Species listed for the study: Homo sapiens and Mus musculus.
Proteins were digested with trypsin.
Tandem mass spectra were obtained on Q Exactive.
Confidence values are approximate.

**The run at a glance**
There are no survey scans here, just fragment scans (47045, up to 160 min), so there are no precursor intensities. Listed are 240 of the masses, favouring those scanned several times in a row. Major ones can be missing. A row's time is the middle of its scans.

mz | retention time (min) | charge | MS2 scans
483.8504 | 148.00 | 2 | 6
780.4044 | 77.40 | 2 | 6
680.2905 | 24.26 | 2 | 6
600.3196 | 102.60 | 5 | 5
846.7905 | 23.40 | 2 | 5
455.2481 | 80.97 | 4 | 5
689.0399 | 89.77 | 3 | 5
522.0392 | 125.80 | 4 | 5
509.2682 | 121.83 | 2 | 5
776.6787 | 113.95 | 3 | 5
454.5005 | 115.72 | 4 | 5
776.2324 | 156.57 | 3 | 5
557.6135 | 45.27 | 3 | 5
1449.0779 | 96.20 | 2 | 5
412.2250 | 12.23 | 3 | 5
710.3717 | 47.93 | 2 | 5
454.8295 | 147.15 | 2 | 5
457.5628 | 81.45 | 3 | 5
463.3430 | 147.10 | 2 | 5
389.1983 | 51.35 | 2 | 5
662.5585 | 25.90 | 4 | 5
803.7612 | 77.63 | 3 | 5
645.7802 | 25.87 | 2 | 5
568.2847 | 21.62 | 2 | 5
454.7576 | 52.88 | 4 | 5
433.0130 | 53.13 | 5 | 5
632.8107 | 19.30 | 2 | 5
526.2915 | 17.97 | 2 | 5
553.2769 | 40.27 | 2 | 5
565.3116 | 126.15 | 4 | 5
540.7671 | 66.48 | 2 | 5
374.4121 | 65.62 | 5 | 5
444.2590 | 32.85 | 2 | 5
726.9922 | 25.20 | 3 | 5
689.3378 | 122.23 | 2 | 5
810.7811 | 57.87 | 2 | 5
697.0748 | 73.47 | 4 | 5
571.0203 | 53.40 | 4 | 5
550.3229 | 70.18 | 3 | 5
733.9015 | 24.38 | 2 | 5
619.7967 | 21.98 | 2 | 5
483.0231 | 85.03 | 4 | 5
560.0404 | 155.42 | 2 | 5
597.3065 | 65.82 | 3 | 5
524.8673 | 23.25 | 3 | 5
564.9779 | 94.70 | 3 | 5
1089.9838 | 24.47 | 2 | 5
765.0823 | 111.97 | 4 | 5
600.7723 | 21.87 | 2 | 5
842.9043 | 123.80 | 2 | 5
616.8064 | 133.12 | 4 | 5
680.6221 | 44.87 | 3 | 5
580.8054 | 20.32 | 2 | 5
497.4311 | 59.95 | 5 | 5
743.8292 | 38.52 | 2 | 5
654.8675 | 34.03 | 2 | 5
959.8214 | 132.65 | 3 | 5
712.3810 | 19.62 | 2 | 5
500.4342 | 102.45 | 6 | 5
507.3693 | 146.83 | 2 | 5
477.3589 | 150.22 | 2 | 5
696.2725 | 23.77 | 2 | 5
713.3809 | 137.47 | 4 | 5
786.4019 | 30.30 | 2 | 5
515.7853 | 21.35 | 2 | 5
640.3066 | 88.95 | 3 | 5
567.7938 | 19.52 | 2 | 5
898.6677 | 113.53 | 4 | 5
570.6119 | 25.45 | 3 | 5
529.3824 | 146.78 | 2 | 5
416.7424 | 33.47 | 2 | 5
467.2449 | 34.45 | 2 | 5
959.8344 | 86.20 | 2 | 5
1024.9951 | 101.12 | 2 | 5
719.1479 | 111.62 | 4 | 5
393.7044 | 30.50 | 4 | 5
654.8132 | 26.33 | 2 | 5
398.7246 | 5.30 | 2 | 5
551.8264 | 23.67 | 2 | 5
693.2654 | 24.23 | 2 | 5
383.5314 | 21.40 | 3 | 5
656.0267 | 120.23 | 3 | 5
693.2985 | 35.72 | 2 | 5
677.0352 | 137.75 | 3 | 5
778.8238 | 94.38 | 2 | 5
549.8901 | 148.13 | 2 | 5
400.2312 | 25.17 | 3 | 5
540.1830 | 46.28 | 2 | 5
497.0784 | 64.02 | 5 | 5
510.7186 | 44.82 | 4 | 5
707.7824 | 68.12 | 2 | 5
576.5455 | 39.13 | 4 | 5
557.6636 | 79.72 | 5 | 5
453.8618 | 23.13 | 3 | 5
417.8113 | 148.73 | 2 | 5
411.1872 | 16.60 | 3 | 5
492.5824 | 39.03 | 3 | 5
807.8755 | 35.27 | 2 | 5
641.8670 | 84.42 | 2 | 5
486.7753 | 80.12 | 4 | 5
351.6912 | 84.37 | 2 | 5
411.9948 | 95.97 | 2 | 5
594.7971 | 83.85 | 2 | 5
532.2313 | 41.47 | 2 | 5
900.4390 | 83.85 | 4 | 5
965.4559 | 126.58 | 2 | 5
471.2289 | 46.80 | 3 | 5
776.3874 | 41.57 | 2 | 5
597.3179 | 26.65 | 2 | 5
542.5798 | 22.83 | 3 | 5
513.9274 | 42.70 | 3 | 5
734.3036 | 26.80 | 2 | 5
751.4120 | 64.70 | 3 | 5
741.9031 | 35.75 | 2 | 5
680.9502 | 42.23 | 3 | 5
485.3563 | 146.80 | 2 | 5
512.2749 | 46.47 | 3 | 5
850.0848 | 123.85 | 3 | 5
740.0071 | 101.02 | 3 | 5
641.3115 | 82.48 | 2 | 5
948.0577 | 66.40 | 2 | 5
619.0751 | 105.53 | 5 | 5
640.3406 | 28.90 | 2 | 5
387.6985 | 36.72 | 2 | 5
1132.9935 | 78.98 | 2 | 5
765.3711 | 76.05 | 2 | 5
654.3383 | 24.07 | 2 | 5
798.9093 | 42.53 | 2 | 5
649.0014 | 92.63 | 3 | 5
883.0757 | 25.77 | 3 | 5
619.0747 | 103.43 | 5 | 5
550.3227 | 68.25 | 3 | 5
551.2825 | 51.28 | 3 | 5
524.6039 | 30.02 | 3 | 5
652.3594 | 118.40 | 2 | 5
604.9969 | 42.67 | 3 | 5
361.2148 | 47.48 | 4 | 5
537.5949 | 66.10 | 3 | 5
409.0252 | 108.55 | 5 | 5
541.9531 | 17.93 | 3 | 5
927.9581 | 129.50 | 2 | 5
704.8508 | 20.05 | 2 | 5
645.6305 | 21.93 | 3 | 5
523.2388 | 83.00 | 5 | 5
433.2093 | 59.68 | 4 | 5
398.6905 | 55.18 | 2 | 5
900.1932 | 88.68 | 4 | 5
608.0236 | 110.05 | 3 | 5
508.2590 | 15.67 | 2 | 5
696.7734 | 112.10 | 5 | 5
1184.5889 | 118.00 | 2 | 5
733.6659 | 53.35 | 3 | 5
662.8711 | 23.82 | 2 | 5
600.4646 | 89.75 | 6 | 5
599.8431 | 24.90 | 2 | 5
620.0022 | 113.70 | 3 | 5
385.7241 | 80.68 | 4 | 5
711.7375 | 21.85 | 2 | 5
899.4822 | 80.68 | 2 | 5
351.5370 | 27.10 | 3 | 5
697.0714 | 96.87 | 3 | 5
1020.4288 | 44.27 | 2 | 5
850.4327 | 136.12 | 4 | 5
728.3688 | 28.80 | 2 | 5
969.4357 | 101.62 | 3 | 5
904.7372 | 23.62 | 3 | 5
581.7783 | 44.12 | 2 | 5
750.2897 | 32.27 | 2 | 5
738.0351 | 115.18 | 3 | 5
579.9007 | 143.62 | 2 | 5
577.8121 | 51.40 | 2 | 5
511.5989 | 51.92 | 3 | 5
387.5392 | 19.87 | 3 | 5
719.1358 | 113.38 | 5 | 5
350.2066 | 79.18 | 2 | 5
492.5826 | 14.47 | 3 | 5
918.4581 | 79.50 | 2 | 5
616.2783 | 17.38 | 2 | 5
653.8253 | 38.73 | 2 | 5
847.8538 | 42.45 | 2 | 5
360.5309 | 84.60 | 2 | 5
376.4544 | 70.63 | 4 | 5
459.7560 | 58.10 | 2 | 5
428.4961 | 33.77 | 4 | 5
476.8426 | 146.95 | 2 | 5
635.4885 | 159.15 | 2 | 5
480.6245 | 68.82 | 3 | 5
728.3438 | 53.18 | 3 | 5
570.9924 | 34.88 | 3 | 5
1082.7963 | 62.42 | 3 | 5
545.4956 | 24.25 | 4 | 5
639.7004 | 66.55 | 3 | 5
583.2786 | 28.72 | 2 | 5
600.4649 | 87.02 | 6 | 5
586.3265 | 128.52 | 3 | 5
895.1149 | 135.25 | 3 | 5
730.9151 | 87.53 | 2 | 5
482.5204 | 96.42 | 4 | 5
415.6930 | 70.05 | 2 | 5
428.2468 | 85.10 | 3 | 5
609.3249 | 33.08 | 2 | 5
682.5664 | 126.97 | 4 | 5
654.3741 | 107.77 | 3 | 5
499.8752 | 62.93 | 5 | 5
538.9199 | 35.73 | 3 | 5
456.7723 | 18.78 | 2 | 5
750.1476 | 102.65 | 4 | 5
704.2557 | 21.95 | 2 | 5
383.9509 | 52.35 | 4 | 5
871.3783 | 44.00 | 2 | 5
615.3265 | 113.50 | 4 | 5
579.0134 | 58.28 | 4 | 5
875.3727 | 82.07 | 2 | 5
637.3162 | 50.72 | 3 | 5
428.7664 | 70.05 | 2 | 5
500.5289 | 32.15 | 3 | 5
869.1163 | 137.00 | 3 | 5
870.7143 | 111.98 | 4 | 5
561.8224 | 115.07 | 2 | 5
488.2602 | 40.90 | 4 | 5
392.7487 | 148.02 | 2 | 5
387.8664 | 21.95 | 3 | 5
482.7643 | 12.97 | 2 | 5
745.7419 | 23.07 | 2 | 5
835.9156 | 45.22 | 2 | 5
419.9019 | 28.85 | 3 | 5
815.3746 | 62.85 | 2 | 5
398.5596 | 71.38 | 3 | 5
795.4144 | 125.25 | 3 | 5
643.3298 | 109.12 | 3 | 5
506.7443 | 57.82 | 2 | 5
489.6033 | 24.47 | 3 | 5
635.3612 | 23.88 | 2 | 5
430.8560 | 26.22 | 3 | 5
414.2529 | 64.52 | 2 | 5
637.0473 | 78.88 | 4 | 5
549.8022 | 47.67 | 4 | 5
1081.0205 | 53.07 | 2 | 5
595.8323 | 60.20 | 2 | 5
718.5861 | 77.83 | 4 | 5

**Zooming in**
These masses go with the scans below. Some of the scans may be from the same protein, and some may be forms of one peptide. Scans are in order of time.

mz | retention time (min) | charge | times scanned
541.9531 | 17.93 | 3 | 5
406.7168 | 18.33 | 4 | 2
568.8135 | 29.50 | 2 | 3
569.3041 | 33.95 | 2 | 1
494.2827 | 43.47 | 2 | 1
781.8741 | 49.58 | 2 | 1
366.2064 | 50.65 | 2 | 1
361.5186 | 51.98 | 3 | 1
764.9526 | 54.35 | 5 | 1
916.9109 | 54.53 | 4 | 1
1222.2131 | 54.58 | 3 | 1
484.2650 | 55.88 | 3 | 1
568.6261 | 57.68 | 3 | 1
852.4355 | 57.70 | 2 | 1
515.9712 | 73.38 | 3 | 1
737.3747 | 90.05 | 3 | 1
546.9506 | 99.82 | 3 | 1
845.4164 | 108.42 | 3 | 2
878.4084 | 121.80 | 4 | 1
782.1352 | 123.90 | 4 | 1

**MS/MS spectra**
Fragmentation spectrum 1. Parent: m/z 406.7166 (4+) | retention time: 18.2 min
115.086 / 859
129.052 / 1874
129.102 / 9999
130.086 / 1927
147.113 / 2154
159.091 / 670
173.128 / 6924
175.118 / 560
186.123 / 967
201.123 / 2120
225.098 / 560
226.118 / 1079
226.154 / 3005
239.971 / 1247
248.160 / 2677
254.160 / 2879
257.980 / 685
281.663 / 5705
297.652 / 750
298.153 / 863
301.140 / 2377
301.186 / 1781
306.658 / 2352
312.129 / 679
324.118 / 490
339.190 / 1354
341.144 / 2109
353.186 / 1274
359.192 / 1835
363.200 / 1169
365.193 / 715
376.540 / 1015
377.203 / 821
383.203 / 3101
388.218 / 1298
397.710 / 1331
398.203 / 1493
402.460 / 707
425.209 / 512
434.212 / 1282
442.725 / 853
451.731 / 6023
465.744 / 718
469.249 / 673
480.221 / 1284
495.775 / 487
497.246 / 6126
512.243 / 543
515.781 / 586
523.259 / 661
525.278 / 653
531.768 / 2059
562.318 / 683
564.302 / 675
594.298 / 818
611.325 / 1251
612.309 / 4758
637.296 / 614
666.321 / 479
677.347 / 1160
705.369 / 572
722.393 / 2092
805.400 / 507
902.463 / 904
Ions assigned:
  129.102 y1-H2O
  130.086 y1-NH3
  147.113 y1
  186.123 internal-GK
  226.118 internal-PQ
  226.154 internal-PK
  248.160 y2
  254.160 b2
  281.663 y5++
  297.652 b5++
  341.144 internal-PEN
  353.186 b6-NH3++
  359.192 y3-H2O
  365.193 b3-H2O
  376.540 y10+++
  377.203 y3
  383.203 b3
  402.460 p-NH3++++
  442.725 y8-H2O++
  451.731 y8++
  465.744 b8-NH3++
  469.249 a4
  480.221 b4-NH3
  497.246 b4
  515.781 y9++
  523.259 b9-NH3++
  531.768 b9++
  562.318 y5
  564.302 y10++
  594.298 b5
  677.347 y6
  705.369 b6-NH3
  722.393 b6
  805.400 y7
  902.463 y8
Putative IDs:
1) RPENPKPQDGKETK 0.99
From: Y-box-binding protein 1 (YBX1, P67809)
Probable second peptide in the scan: SLSHSPGK, 2+, precursor 406.72. Ions: b2 201.123, y3 301.186, y4 388.218, b5 512.243, y5 525.278, y6 612.309, b7 666.321

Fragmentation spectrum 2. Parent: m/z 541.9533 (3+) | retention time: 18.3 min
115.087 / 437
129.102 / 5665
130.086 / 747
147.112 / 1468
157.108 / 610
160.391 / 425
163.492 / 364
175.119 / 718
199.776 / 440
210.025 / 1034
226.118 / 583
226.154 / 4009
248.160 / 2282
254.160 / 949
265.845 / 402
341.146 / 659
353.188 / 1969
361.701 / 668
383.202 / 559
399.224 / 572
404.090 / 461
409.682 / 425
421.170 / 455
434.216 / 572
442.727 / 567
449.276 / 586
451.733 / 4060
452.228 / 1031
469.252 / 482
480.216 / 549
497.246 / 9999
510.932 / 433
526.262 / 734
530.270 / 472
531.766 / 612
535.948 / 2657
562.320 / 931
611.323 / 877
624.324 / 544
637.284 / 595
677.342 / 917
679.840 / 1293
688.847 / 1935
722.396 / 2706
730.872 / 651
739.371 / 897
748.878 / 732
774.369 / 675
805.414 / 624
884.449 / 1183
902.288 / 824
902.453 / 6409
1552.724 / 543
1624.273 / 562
The same neutral mass as scan 1, at another charge and at about the same time. Shared peaks include that scan's b9++, y1, y2, y5, y6, y7, y8 and y8++.
Ions assigned:
  129.102 y1-H2O
  130.086 y1-NH3
  147.112 y1
  226.118 internal-PQ
  226.154 internal-PK
  248.160 y2
  254.160 b2
  341.146 internal-PEN
  353.188 b6-NH3++
  361.701 b6++
  383.202 b3
  442.727 y8-H2O++
  451.733 y8++
  469.252 a4
  480.216 b4-NH3
  497.246 b4
  526.262 internal-PQDGK
  531.766 b9++
  535.948 p-H2O+++
  562.320 y5
  624.324 b11++
  677.342 y6
  679.840 b12-H2O++
  688.847 b12++
  722.396 b6
  739.371 b13++
  805.414 y7
  884.449 y8-H2O
  902.453 y8
Putative IDs:
1) RPENPKPQDGKETK 0.99
From: Y-box-binding protein 1 (YBX1, P67809)

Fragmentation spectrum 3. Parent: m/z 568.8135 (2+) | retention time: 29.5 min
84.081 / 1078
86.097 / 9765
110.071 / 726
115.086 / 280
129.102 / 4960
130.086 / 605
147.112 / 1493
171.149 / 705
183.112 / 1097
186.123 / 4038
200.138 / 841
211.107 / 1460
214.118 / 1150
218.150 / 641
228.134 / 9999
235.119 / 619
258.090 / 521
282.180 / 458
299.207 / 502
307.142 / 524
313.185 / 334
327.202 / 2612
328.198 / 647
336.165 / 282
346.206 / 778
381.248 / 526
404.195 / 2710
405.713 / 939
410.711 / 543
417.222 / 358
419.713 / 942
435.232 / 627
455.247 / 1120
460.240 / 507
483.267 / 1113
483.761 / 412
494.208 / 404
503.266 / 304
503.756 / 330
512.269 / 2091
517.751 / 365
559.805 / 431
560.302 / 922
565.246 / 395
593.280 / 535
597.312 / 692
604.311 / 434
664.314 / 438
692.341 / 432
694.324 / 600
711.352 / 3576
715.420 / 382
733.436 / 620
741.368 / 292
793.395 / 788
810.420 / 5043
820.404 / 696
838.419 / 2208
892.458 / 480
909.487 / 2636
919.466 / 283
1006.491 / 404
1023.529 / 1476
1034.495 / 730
Ions assigned:
  84.081 imm K-NH3
  86.097 imm L/I
  110.071 imm H
  129.102 y1-H2O
  130.086 y1-NH3
  147.112 y1
  186.123 internal-NV-CO
  200.138 a2
  211.107 b2-NH3
  214.118 internal-NV
  218.150 y2
  228.134 b2
  299.207 a3
  313.185 internal-NVV
  327.202 b3
  328.198 y3-H2O
  346.206 y3
  405.713 y7++
  455.247 y8++
  460.240 b8++
  483.267 y4
  494.208 internal-NNHQ
  503.756 y9-NH3++
  512.269 y9++
  559.805 p-H2O++
  560.302 p-NH3++
  597.312 y5
  694.324 y6-NH3
  711.352 y6
  793.395 y7-NH3
  810.420 y7
  892.458 y8-NH3
  909.487 y8
  919.466 b8
  1023.529 y9
Putative IDs:
1) INVVNNHQAK 0.99
From: Polymerase delta-interacting protein 3 (POLDIP3, Q9BY77)
Probable second peptide in the scan: IGKPHTVPC(cam)K, 2+, precursor 568.81. Ions: y2 307.142, y3 404.195, y4 503.266, y5 604.311, b7 733.436, y6 741.368, y7 838.419

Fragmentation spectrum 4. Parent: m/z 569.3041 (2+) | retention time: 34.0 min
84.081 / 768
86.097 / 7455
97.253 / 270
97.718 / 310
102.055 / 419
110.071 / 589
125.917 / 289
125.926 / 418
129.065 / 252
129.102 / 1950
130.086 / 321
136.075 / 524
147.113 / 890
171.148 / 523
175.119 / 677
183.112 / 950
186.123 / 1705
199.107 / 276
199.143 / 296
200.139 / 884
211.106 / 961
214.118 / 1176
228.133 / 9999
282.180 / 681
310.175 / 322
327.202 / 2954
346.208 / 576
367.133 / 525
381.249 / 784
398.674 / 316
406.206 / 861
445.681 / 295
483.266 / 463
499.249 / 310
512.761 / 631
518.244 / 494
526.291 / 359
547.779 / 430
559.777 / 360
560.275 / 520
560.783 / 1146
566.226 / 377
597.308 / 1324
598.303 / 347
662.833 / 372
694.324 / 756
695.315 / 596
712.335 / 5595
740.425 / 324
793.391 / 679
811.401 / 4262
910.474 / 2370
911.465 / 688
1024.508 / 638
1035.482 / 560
Compared with scan 3, the neutral mass is about 0.98 Da heavier. Recurring here: that scan's b2, b3, y1, y3, y4 and y5. Shifted by that mass, divided by the ion's charge: scan 3's y6 to 712.335, y7 to 811.401, y7++ to 406.206, y8 to 910.474, y9 to 1024.508.
Ions assigned:
  84.081 imm K-NH3
  86.097 imm L/I
  110.071 imm H
  129.102 y1-H2O
  130.086 y1-NH3
  147.113 y1
  171.148 internal-VV-CO
  186.123 internal-NV-CO
  199.143 internal-VV
  200.139 a2
  211.106 b2-NH3
  214.118 internal-NV
  228.133 b2
  310.175 b3-NH3
  327.202 b3
  346.208 y3
  367.133 internal-N(deam)NH
  406.206 y7++
  483.266 y4
  512.761 y9++
  597.308 y5
  695.315 y6-NH3
  712.335 y6
  811.401 y7
  910.474 y8
  1024.508 y9
Putative IDs:
1) INVVN(deam)NHQAK 0.95
From: Polymerase delta-interacting protein 3 (POLDIP3, Q9BY77)

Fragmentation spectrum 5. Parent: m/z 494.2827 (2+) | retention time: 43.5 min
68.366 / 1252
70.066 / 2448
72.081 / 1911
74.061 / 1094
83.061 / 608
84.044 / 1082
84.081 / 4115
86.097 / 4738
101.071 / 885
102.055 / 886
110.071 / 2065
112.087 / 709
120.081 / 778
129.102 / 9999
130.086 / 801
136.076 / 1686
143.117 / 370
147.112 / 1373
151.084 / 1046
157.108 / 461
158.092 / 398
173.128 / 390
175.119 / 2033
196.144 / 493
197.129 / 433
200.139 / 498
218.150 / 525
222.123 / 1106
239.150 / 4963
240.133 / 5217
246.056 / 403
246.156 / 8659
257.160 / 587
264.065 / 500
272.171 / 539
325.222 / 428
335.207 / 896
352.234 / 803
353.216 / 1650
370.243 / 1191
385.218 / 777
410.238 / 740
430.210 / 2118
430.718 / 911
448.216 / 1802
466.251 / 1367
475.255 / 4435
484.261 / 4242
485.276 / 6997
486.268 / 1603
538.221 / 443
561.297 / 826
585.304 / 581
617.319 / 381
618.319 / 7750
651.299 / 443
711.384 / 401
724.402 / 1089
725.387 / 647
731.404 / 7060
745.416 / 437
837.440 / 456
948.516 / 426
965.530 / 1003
Ions assigned:
  84.044 imm Q-NH3
  84.081 imm K-NH3
  86.097 imm L/I
  101.071 a1
  112.087 imm R-NH3
  157.108 y1-H2O
  158.092 y1-NH3
  175.119 y1
  239.150 b2-H2O
  240.133 b2-NH3
  246.156 y2
  257.160 b2
  352.234 b3-H2O
  353.216 b3-NH3
  370.243 b3
  410.238 b4-NH3
  448.216 y4
  485.276 p-H2O++
  561.297 y5
  618.319 y6
  724.402 b7-H2O
  725.387 b7-NH3
  731.404 y7
Putative IDs:
1) QKIGLSDAR 0.99
From: Polymerase delta-interacting protein 3 (POLDIP3, Q9BY77)

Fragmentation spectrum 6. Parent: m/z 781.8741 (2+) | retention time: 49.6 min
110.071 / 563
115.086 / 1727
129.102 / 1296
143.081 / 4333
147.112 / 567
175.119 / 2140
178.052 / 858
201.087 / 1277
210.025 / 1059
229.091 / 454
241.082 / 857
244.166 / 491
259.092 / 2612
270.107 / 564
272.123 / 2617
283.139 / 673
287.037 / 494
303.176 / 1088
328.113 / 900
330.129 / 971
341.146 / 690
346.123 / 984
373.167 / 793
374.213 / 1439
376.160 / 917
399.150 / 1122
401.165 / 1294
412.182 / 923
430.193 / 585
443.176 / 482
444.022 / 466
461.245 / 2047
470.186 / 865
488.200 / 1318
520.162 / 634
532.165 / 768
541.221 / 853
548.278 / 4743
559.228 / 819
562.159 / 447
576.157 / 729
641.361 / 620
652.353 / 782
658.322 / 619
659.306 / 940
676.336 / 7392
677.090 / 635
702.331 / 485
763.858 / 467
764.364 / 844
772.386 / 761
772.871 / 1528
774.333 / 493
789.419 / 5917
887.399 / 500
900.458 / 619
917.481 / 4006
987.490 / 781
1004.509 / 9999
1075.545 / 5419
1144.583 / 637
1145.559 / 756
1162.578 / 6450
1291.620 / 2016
Ions assigned:
  115.086 a2
  143.081 b2
  175.119 y1
  201.087 internal-AE
  241.082 internal-EE-H2O
  259.092 internal-EE
  272.123 b3
  303.176 y2
  328.113 internal-EES-H2O
  330.129 internal-AEE
  346.123 internal-EES
  374.213 y3
  401.165 b4
  461.245 y4
  470.186 b5-H2O
  488.200 b5
  541.221 b6-H2O
  548.278 y5
  559.228 b6
  658.322 y6-H2O
  659.306 y6-NH3
  676.336 y6
  772.386 y7-NH3
  772.871 p-H2O++
  789.419 y7
  900.458 y8-NH3
  917.481 y8
  987.490 y9-NH3
  1004.509 y9
  1075.545 y10
  1145.559 y11-NH3
  1162.578 y11
  1291.620 y12
Putative IDs:
1) AAEESASQIQSSAQR 0.99
From: Laminin subunit beta-3 (LAMB3, Q13751)

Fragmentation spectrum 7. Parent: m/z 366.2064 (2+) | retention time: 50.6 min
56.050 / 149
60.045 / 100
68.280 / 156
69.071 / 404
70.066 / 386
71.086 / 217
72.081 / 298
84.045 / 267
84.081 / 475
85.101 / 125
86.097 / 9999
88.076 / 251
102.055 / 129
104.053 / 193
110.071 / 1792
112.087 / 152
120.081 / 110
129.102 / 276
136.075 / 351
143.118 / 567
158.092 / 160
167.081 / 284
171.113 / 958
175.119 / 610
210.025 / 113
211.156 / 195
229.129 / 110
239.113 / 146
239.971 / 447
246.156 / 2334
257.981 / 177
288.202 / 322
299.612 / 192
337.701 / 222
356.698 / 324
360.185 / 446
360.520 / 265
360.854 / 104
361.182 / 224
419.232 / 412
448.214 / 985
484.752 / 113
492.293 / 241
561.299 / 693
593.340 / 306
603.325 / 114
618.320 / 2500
Relative to scan 5, the neutral mass is about 256.15 Da lighter. Shared peaks include scan 5's y1, y2, y4, y5 and y6.
Ions assigned:
  60.045 imm S
  86.097 imm L/I
  112.087 imm R-NH3
  143.118 a2
  158.092 y1-NH3
  171.113 b2
  175.119 y1
  229.129 y2-NH3
  246.156 y2
  361.182 y3
  448.214 y4
  561.299 y5
  618.320 y6
Putative IDs:
1) IGLSDAR 0.99
From: Polymerase delta-interacting protein 3 (POLDIP3, Q9BY77)

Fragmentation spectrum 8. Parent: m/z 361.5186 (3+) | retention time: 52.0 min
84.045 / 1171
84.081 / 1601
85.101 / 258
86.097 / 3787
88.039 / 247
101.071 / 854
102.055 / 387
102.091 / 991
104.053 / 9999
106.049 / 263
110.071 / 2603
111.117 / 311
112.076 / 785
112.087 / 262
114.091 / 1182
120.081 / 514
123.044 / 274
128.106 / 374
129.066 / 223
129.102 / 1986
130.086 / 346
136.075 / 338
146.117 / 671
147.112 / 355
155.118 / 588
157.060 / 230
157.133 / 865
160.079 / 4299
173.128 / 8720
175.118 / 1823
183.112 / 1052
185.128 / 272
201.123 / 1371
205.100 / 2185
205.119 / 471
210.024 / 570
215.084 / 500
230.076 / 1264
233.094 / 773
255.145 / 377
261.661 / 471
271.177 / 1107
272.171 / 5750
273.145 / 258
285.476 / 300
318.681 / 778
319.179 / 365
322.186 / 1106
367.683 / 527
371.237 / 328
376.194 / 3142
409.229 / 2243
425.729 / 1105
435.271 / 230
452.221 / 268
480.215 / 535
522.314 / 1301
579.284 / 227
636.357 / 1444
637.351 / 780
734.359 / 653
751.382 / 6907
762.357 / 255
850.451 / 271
Ions assigned:
  86.097 imm L/I
  104.053 imm M
  110.071 imm H
  112.087 imm R-NH3
  173.128 internal-TV-CO
  175.118 y1
  183.112 internal-TV-H2O
  201.123 internal-TV
  205.100 a2
  205.119 y3++
  215.084 b2-H2O
  230.076 internal-N(deam)N
  233.094 b2
  255.145 y2-NH3
  261.661 y4++
  272.171 y2
  318.681 y5++
  367.683 y6-NH3++
  376.194 y6++
  409.229 y3
  425.729 y7++
  480.215 internal-N(deam)NLH
  522.314 y4
  636.357 y5
  734.359 y6-NH3
  751.382 y6
  850.451 y7
Putative IDs:
1) MTVN(deam)NLHPR 0.95
From: Polymerase delta-interacting protein 3 (POLDIP3, Q9BY77)

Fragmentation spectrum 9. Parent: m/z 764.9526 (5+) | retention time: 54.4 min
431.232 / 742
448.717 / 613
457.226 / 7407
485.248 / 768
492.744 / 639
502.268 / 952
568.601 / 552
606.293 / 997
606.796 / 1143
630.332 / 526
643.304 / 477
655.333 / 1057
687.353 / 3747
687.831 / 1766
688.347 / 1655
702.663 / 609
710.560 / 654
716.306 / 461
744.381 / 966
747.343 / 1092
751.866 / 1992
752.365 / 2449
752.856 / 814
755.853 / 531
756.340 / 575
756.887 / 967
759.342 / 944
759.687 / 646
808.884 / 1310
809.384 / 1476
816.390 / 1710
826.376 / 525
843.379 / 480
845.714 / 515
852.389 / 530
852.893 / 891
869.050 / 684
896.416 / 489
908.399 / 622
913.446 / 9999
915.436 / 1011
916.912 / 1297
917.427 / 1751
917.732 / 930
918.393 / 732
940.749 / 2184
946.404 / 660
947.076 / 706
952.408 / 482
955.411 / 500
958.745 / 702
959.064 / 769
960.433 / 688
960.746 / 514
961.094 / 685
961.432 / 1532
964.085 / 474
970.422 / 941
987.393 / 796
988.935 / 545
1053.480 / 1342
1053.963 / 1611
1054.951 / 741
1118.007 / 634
Ions assigned:
  431.232 y3
  448.717 y8-NH3++
  457.226 y8++
  485.248 b8++
  492.744 y9++
  502.268 y4
  568.601 b14+++
  606.293 b10++
  606.796 b10++ iso1
  630.332 y5
  687.353 y6
  687.831 b11++
  702.663 b18+++
  751.866 b12++
  752.365 b12++ iso1
  808.884 b13++
  809.384 b13++ iso1
  816.390 y7
  826.376 b21+++
  843.379 b14-H2O++
  852.389 b14++
  852.893 b14++ iso1
  896.416 y8-NH3
  908.399 b15-NH3++
  913.446 y8
  916.912 b15++
  917.427 b24+++
  946.404 b25+++
  960.433 b16++
  988.935 b17++
  1053.480 b18++
Putative IDs:
1) RGPPRNYQQNYQNSESGEKNEGSESAPEGQAQQR 0.99
From: Y-box-binding protein 1 (YBX1, P67809)

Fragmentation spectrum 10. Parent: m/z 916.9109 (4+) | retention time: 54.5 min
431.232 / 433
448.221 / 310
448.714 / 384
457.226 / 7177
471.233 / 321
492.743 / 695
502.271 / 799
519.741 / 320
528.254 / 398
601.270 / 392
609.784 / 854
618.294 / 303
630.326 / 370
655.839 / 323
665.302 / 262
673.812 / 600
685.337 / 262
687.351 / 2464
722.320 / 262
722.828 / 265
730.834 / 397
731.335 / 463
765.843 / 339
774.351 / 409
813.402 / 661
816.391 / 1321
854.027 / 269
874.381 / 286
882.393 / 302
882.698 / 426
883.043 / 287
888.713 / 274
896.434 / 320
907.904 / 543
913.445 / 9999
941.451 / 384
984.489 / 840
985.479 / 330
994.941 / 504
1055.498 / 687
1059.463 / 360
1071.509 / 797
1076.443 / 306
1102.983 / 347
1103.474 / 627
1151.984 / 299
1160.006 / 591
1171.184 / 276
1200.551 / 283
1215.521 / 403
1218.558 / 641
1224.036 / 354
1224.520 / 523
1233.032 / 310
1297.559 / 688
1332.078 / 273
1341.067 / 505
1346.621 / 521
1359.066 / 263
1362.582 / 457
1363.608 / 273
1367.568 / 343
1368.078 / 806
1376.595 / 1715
Against scan 9, the neutral mass is about 156.11 Da lighter. Recurring here: scan 9's y3, y4, y5, y6, y7, y8, y8++ and y9++. Shifted by that mass, divided by the ion's charge: scan 9's b11++ to 609.784 (b10++ here), b12++ to 673.812 (b11++ here), b13++ to 730.834 (b12++ here), b14++ to 774.351 (b13++ here), b16++ to 882.393 (b15++ here).
Ions assigned:
  431.232 y3
  448.221 y8-H2O++
  448.714 y8-NH3++
  457.226 y8++
  471.233 b8++
  492.743 y9++
  502.271 y4
  519.741 b9-NH3++
  528.254 b9++
  601.270 b10-NH3++
  609.784 b10++
  630.326 y5
  665.302 b11-NH3++
  673.812 b11++
  685.337 b6
  687.351 y6
  722.320 b12-NH3++
  722.828 b12-NH3++ iso1
  730.834 b12++
  731.335 b19+++
  765.843 b13-NH3++
  774.351 b13++
  813.402 b7
  816.391 y7
  882.393 b15++
  896.434 y8-NH3
  913.445 y8
  941.451 b8
  984.489 y9
  994.941 y19++
  1055.498 b9
  1059.463 y20++
  1071.509 y10
  1102.983 y21++
  1160.006 y22++
  1200.551 y11
  1215.521 y23-NH3++
  1218.558 b10
  1224.036 y23++
  1224.520 b22-NH3++
  1233.032 b22++
  1297.559 b23++
  1332.078 b24-H2O++
  1341.067 b24++
  1346.621 b11
  1362.582 y25++
  1367.568 b25-H2O++
  1368.078 b25-NH3++
  1376.595 b25++
Putative IDs:
1) GPPRNYQQNYQNSESGEKNEGSESAPEGQAQQR 0.99
From: Y-box-binding protein 1 (YBX1, P67809)

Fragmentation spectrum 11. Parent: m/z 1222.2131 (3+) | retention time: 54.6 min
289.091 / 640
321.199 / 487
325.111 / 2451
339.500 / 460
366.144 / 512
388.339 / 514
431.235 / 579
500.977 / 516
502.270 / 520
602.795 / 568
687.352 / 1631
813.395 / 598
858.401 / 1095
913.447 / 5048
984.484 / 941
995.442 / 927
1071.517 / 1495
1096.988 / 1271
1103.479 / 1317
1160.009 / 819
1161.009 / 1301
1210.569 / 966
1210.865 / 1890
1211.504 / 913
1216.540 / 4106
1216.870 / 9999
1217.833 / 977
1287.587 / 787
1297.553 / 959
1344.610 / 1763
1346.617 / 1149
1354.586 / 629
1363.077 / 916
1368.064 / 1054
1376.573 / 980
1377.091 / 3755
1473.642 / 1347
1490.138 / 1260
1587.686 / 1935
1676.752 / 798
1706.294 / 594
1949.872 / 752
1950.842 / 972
The same neutral mass as scan 10, at another charge and at about the same time. Recurring here: scan 10's b25++, y3, y4, y6, y8, y9, y10 and y22++.
Ions assigned:
  431.235 y3
  502.270 y4
  687.352 y6
  813.395 b7
  858.401 y16++
  913.447 y8
  984.484 y9
  1071.517 y10
  1160.009 y22++
  1161.009 b20++
  1216.540 p-NH3+++
  1216.870 p-NH3+++ iso1
  1287.587 y12
  1297.553 b23++
  1344.610 y13
  1346.617 b11
  1368.064 b25-NH3++
  1376.573 b25++
  1473.642 y14
  1587.686 y15
  1676.752 b14
Putative IDs:
1) GPPRNYQQNYQNSESGEKNEGSESAPEGQAQQR 0.90
From: Y-box-binding protein 1 (YBX1, P67809)

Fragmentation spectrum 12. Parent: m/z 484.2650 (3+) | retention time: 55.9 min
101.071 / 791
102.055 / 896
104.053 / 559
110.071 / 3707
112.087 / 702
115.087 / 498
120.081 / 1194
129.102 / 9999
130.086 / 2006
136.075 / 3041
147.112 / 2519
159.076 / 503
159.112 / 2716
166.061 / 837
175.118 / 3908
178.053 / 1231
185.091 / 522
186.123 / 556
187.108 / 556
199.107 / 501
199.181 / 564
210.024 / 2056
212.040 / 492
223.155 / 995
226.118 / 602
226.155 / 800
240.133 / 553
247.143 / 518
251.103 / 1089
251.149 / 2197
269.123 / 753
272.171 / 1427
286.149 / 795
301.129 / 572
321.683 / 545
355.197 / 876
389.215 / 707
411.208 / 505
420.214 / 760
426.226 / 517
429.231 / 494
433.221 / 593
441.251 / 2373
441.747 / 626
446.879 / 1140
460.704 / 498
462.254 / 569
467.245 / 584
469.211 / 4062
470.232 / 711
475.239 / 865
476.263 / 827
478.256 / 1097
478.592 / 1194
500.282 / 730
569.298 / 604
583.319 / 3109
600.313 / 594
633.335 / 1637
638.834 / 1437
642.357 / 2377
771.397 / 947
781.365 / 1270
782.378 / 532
Ions assigned:
  102.055 a1
  112.087 imm R-NH3
  175.118 y1
  269.123 b2-NH3
  286.149 b2
  389.215 y10+++
  441.251 y11+++
  441.747 y7++
  467.245 b8-H2O++
  470.232 b4
  476.263 b8++
  478.256 p-H2O+++
  478.592 p-NH3+++
  500.282 y4
  569.298 b5
  583.319 y10++
  638.834 b11++
Putative IDs:
1) ERPSVPREPIDR 0.90
From: Peroxynitrite isomerase THAP4 (THAP4, Q8WY91)

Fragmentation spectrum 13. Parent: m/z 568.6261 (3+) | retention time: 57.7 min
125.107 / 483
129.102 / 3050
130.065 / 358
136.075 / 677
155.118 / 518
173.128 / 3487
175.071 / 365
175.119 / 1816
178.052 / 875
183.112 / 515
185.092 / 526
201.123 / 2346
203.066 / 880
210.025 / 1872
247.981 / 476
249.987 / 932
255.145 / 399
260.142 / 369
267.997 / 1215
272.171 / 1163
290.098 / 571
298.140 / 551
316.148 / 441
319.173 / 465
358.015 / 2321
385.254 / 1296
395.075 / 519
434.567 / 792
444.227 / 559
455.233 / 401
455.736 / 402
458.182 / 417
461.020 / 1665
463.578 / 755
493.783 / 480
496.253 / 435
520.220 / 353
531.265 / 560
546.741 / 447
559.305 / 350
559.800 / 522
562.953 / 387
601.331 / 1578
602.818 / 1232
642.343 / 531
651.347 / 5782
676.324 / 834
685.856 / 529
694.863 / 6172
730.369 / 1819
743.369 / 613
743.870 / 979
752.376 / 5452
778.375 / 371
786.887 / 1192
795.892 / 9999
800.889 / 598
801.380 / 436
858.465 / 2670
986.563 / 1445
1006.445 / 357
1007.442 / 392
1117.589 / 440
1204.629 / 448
Ions assigned:
  173.128 a2
  175.071 internal-SD-CO
  175.119 y1
  183.112 b2-H2O
  185.092 internal-SP
  201.123 b2
  203.066 internal-SD
  255.145 y2-NH3
  260.142 internal-MK
  272.171 y2
  290.098 internal-SDS
  298.140 b3-H2O
  316.148 b3
  385.254 y3
  444.227 internal-PSMK
  463.578 y12+++
  493.783 y8++
  559.305 y9++
  562.953 p-NH3+++
  601.331 y5
  602.818 y10++
  642.343 y11-H2O++
  651.347 y11++
  685.856 y12-H2O++
  694.863 y12++
  730.369 y6
  743.369 y13-H2O++
  743.870 y13-NH3++
  752.376 y13++
  786.887 y14-H2O++
  795.892 y14++
  858.465 y7
  986.563 y8
  1117.589 y9
  1204.629 y10
Putative IDs:
1) LSDSPSMKKESELPR 0.99
From: Polymerase delta-interacting protein 3 (POLDIP3, Q9BY77)

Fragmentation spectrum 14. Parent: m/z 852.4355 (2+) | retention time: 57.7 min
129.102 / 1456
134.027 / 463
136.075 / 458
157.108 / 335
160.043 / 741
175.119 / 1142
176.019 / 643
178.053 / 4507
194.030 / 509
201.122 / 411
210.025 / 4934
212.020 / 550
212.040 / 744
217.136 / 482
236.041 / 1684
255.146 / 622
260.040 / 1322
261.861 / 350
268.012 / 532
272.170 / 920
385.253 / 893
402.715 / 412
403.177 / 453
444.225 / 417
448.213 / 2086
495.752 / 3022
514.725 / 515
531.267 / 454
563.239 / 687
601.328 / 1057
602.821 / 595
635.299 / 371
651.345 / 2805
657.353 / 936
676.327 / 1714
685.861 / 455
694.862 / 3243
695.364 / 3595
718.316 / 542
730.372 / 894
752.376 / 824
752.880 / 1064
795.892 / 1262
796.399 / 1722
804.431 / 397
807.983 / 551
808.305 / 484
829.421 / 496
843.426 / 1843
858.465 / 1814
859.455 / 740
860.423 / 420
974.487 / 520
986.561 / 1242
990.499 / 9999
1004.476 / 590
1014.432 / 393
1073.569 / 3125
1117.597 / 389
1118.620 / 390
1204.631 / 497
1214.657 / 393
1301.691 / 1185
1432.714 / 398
Same neutral mass as scan 13, in a different charge state and at about the same time. Recurring here: that scan's y8, y9, y10, y10++, y11++, y12++, y13++ and y14++.
Ions assigned:
  157.108 y1-H2O
  175.119 y1
  201.122 b2
  255.146 y2-NH3
  272.170 y2
  385.253 y3
  403.177 b4
  444.225 internal-PSMK
  601.328 y5
  602.821 y10++
  651.345 y11++
  685.861 y12-H2O++
  694.862 y12++
  695.364 y12++ iso1
  730.372 y6
  752.376 y13++
  752.880 y13++ iso1
  795.892 y14++
  796.399 y14++ iso1
  843.426 p-H2O++
  858.465 y7
  974.487 b9
  986.561 y8
  1117.597 y9
  1204.631 y10
  1301.691 y11
Putative IDs:
1) LSDSPSMKKESELPR 0.99
From: Polymerase delta-interacting protein 3 (POLDIP3, Q9BY77)

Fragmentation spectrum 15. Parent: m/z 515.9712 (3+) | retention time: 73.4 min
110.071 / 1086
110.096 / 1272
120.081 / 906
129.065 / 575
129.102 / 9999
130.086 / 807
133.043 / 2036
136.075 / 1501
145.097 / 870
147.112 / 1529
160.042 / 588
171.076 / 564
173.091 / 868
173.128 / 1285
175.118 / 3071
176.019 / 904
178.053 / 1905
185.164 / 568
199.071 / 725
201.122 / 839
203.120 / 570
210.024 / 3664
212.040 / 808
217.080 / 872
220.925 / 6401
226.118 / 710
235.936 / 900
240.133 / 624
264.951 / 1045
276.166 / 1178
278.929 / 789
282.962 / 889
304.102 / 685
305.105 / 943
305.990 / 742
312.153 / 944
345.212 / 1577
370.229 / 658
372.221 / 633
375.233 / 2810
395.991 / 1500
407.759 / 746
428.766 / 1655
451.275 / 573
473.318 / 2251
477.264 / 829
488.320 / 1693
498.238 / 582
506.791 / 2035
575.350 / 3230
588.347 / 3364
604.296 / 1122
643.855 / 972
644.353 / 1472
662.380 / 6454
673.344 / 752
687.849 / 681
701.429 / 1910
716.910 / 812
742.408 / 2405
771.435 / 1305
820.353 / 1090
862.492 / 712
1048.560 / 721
Ions assigned:
  175.118 y1
  276.166 y2
  375.233 y3
  488.320 y4
  575.350 y5
  643.855 y12-H2O++
  644.353 y12-NH3++
  662.380 y6
  716.910 y13++
  771.435 b7
  862.492 y8
  1048.560 y10
Putative IDs:
1) IKQKADSLSSLVTR 0.99
From: Laminin subunit gamma-2 (LAMC2, Q13753)

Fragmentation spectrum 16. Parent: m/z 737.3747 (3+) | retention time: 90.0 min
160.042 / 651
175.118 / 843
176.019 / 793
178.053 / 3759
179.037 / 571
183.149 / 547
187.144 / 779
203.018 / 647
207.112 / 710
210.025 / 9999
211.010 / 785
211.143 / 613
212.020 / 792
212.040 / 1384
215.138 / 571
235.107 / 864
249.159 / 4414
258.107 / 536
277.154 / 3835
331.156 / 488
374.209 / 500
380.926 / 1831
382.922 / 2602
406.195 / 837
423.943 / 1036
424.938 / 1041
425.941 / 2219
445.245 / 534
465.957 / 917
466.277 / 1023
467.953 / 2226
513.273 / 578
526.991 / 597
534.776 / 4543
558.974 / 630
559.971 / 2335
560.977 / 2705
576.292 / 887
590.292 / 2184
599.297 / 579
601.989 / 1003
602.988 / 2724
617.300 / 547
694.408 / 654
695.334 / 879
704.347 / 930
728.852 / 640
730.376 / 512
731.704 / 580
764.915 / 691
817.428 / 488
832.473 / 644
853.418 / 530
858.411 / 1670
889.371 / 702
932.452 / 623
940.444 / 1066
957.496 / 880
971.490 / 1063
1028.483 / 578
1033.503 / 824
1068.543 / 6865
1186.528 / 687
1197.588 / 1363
Ions assigned:
  175.118 y1
  207.112 a2
  235.107 b2
  599.297 y6-H2O
  617.300 y6
  730.376 y7
Putative IDs:
1) YAELKDRLGQSSMLGEQGAR selected as M+1 0.60
From: Laminin subunit beta-3 (LAMB3, Q13751), if the peptide is right

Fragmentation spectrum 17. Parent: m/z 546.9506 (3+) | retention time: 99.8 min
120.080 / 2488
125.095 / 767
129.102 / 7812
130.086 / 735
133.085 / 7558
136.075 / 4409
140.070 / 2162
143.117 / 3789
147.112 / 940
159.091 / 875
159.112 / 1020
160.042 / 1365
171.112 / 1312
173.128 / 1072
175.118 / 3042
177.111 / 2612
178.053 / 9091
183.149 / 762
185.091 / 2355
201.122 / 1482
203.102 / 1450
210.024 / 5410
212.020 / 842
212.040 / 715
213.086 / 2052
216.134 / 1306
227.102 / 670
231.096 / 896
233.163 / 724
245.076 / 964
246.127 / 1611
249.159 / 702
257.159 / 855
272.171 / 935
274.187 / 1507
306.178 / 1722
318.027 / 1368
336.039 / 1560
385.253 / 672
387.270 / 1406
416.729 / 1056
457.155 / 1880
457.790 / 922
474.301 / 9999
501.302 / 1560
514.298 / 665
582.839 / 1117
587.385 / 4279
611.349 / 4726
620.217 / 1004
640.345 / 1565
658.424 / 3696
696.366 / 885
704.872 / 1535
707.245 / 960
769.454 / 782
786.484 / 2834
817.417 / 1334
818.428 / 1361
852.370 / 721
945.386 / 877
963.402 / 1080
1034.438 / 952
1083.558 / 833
Ions assigned:
  136.075 imm Y
  175.118 y1
  203.102 a2
  213.086 b2-H2O
  231.096 b2
  257.159 y2-NH3
  274.187 y2
  387.270 y3
  457.155 b4-H2O
  457.790 y8++
  474.301 y4
  501.302 y9++
  582.839 y10++
  587.385 y5
  620.217 b5-H2O
  640.345 y11++
  658.424 y6
  704.872 y12++
  707.245 b6-H2O
  769.454 y7-NH3
  786.484 y7
  963.402 b8-H2O
  1034.438 b9-H2O
Putative IDs:
1) ETEDYSKQALSLVR 0.99
From: Laminin subunit gamma-2 (LAMC2, Q13753)

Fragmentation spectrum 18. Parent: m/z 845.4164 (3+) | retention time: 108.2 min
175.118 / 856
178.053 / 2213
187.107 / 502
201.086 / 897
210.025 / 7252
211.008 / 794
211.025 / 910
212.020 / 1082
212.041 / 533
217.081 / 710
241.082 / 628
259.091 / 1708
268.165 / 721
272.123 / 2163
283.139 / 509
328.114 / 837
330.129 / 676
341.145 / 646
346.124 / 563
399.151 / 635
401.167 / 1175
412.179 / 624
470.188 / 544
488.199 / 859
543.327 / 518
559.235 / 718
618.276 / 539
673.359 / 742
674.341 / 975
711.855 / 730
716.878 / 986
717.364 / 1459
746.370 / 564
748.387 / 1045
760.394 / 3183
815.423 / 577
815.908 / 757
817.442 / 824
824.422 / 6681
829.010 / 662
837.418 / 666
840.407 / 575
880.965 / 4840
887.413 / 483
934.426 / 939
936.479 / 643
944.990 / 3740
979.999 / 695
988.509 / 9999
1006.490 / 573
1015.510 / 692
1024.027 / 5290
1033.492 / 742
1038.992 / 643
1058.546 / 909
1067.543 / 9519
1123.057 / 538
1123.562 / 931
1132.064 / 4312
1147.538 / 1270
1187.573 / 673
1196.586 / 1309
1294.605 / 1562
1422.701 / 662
Relative to scan 6, the neutral mass is about 971.49 Da heavier. The peaks in common include that scan's b3, b4, b5, b6 and y1.
Ions assigned:
  175.118 y1
  187.107 internal-VS
  201.086 internal-AE
  217.081 internal-ES
  241.082 internal-EE-H2O
  259.091 internal-EE
  272.123 b3
  328.114 internal-EES-H2O
  330.129 internal-AEE
  346.124 internal-EES
  401.167 b4
  470.188 b5-H2O
  488.199 b5
  559.235 b6
  673.359 y12++
  716.878 y13++
  748.387 y7
  760.394 y14++
  815.423 y15-H2O++
  815.908 y15-NH3++
  824.422 y15++
  880.965 y16++
  887.413 b9
  936.479 y17-NH3++
  944.990 y17++
  979.999 y18-NH3++
  988.509 y18++
  1015.510 y19-NH3++
  1024.027 y19++
  1058.546 y20-H2O++
  1067.543 y20++
  1123.057 y21-H2O++
  1123.562 y21-H2O++ iso1
  1132.064 y21++
  1187.573 y22-H2O++
  1196.586 y22++
Putative IDs:
1) AAEESASQIQSSAQRLETQVSASR 0.99
From: Laminin subunit beta-3 (LAMB3, Q13751)

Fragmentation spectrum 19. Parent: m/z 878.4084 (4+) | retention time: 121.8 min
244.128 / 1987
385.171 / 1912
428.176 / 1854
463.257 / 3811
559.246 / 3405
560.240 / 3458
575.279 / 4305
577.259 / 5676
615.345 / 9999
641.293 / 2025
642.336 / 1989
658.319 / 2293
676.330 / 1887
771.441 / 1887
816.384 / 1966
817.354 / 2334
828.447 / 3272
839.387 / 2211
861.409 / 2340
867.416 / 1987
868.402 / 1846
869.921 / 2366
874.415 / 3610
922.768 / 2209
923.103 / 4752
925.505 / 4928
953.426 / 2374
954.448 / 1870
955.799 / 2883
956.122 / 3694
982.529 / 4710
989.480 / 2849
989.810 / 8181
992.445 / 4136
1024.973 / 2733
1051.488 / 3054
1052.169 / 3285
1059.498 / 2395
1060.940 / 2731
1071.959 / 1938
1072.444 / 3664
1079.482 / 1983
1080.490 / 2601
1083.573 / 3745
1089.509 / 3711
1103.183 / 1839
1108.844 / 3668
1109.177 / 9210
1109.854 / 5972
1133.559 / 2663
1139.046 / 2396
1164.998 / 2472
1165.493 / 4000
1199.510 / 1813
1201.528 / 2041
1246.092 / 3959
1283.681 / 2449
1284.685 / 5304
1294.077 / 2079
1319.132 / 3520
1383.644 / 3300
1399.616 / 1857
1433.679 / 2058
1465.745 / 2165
Ions assigned:
  244.128 b3
  463.257 y10++
  615.345 y6
  771.441 y8
  828.447 y9
  867.416 y19++
  922.768 y28+++
  923.103 y28+++ iso1
  925.505 y10
  953.426 b19++
  955.799 y29+++
  982.529 y11
  989.480 y30+++
  989.810 y30+++ iso1
  1051.488 y32+++
  1072.444 b21++
  1080.490 y23-NH3++
  1083.573 y12
  1108.844 y34+++
  1109.177 y34+++ iso1
  1164.998 b23++
  1165.493 b23++ iso1
  1319.132 y27++
  1383.644 y28++
Putative IDs:
1) SVGDGETVEFDVVEGEKGAEAANVTGPGGVPVQGSK with a calcium ion in place of two protons (+37.947 Da); the site is not settled 0.40
From: Y-box-binding protein 1 (YBX1, P67809), if the peptide is right

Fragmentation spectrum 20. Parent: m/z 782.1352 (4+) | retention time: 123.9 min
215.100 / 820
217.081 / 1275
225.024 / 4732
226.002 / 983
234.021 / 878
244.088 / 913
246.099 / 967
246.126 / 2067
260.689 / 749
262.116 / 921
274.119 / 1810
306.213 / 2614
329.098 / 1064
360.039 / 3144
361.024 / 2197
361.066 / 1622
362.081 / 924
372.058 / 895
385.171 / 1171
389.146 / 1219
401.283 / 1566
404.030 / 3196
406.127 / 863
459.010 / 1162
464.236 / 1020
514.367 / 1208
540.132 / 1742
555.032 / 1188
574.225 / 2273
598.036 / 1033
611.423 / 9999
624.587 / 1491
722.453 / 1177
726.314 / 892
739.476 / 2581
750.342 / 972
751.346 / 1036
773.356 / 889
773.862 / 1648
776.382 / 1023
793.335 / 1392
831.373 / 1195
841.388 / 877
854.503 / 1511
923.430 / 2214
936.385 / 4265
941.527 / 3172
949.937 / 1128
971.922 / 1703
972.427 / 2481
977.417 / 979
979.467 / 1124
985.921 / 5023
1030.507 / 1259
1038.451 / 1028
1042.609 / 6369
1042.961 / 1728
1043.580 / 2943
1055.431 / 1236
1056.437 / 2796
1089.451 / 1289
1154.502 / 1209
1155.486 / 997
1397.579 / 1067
Ions assigned:
  246.126 a2
  274.119 b2
  306.213 y5++
  389.146 b3
  401.283 y3
  514.367 y4
  574.225 b5
  611.423 y5
  624.587 b16+++
  722.453 y6-NH3
  739.476 y6
  793.335 b13++
  854.503 y7
  936.385 b16++
  941.527 y8
  985.921 b17++
Putative IDs:
1) C(cam)LDGQPMKC(cam)NLHMN(deam)GNVITSDQPILLR 0.65
2) C(cam)LDGQPMKC(cam)NLHMNGN(deam)VITSDQPILLR 0.15
3) C(cam)LDGQPMKC(cam)NLHMNGNVITSDQPILLR selected as M+1 0.05
The 1 Da shift has two readings: isotope or deamidation.
From: Polymerase delta-interacting protein 3 (POLDIP3, Q9BY77)

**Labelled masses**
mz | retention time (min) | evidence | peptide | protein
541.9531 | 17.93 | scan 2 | RPENPKPQDGKETK | YBX1
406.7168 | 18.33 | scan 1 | RPENPKPQDGKETK | YBX1
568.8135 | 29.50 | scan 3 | INVVNNHQAK | POLDIP3
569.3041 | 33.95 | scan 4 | INVVN(deam)NHQAK | POLDIP3
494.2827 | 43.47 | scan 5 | QKIGLSDAR | POLDIP3
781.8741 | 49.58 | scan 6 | AAEESASQIQSSAQR | LAMB3
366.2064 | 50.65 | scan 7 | IGLSDAR | POLDIP3
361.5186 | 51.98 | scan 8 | MTVN(deam)NLHPR | POLDIP3
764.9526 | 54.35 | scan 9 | RGPPRNYQQNYQNSESGEKNEGSESAPEGQAQQR | YBX1
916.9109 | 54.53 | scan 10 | GPPRNYQQNYQNSESGEKNEGSESAPEGQAQQR | YBX1
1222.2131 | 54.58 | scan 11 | GPPRNYQQNYQNSESGEKNEGSESAPEGQAQQR | YBX1
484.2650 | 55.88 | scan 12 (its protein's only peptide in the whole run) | ERPSVPREPIDR | THAP4 (rests on one peptide)
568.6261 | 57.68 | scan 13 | LSDSPSMKKESELPR | POLDIP3
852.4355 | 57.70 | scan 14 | LSDSPSMKKESELPR | POLDIP3
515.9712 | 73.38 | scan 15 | IKQKADSLSSLVTR | LAMC2
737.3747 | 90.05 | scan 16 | YAELKDRLGQSSMLGEQGAR selected as M+1 (uncertain) | LAMB3, if the peptide is right
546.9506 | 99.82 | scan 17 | ETEDYSKQALSLVR | LAMC2
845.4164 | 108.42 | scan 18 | AAEESASQIQSSAQRLETQVSASR | LAMB3
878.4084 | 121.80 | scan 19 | SVGDGETVEFDVVEGEKGAEAANVTGPGGVPVQGSK plus a calcium ion in place of two protons (+37.947 Da), site not determined (only a guess) | YBX1, if the peptide is right
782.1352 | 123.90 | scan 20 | C(cam)LDGQPMKC(cam)NLHMN(deam)GNVITSDQPILLR (uncertain) | POLDIP3

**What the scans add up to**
- Scans 1, 2, 9, 10 and 11: 3 peptides of Y-box-binding protein 1 (YBX1, P67809). These scans cover residues 152-185 and 291-304 of its 324 residues. Scan 19 may belong here too.
- Scans 3, 4, 5, 7, 8, 13, 14 and 20: 6 peptides of Polymerase delta-interacting protein 3 (POLDIP3, Q9BY77). These scans cover residues 58-66, 169-178, 282-290 and 338-379 of its 421 residues.
- Scans 6 and 18: 2 peptides of Laminin subunit beta-3 (LAMB3, Q13751). These scans cover residues 855-878 of its 1172 residues. Scan 16 may belong here too.
- Scans 15 and 17: 2 peptides of Laminin subunit gamma-2 (LAMC2, Q13753). These scans cover residues 781-794 and 874-887 of its 1193 residues.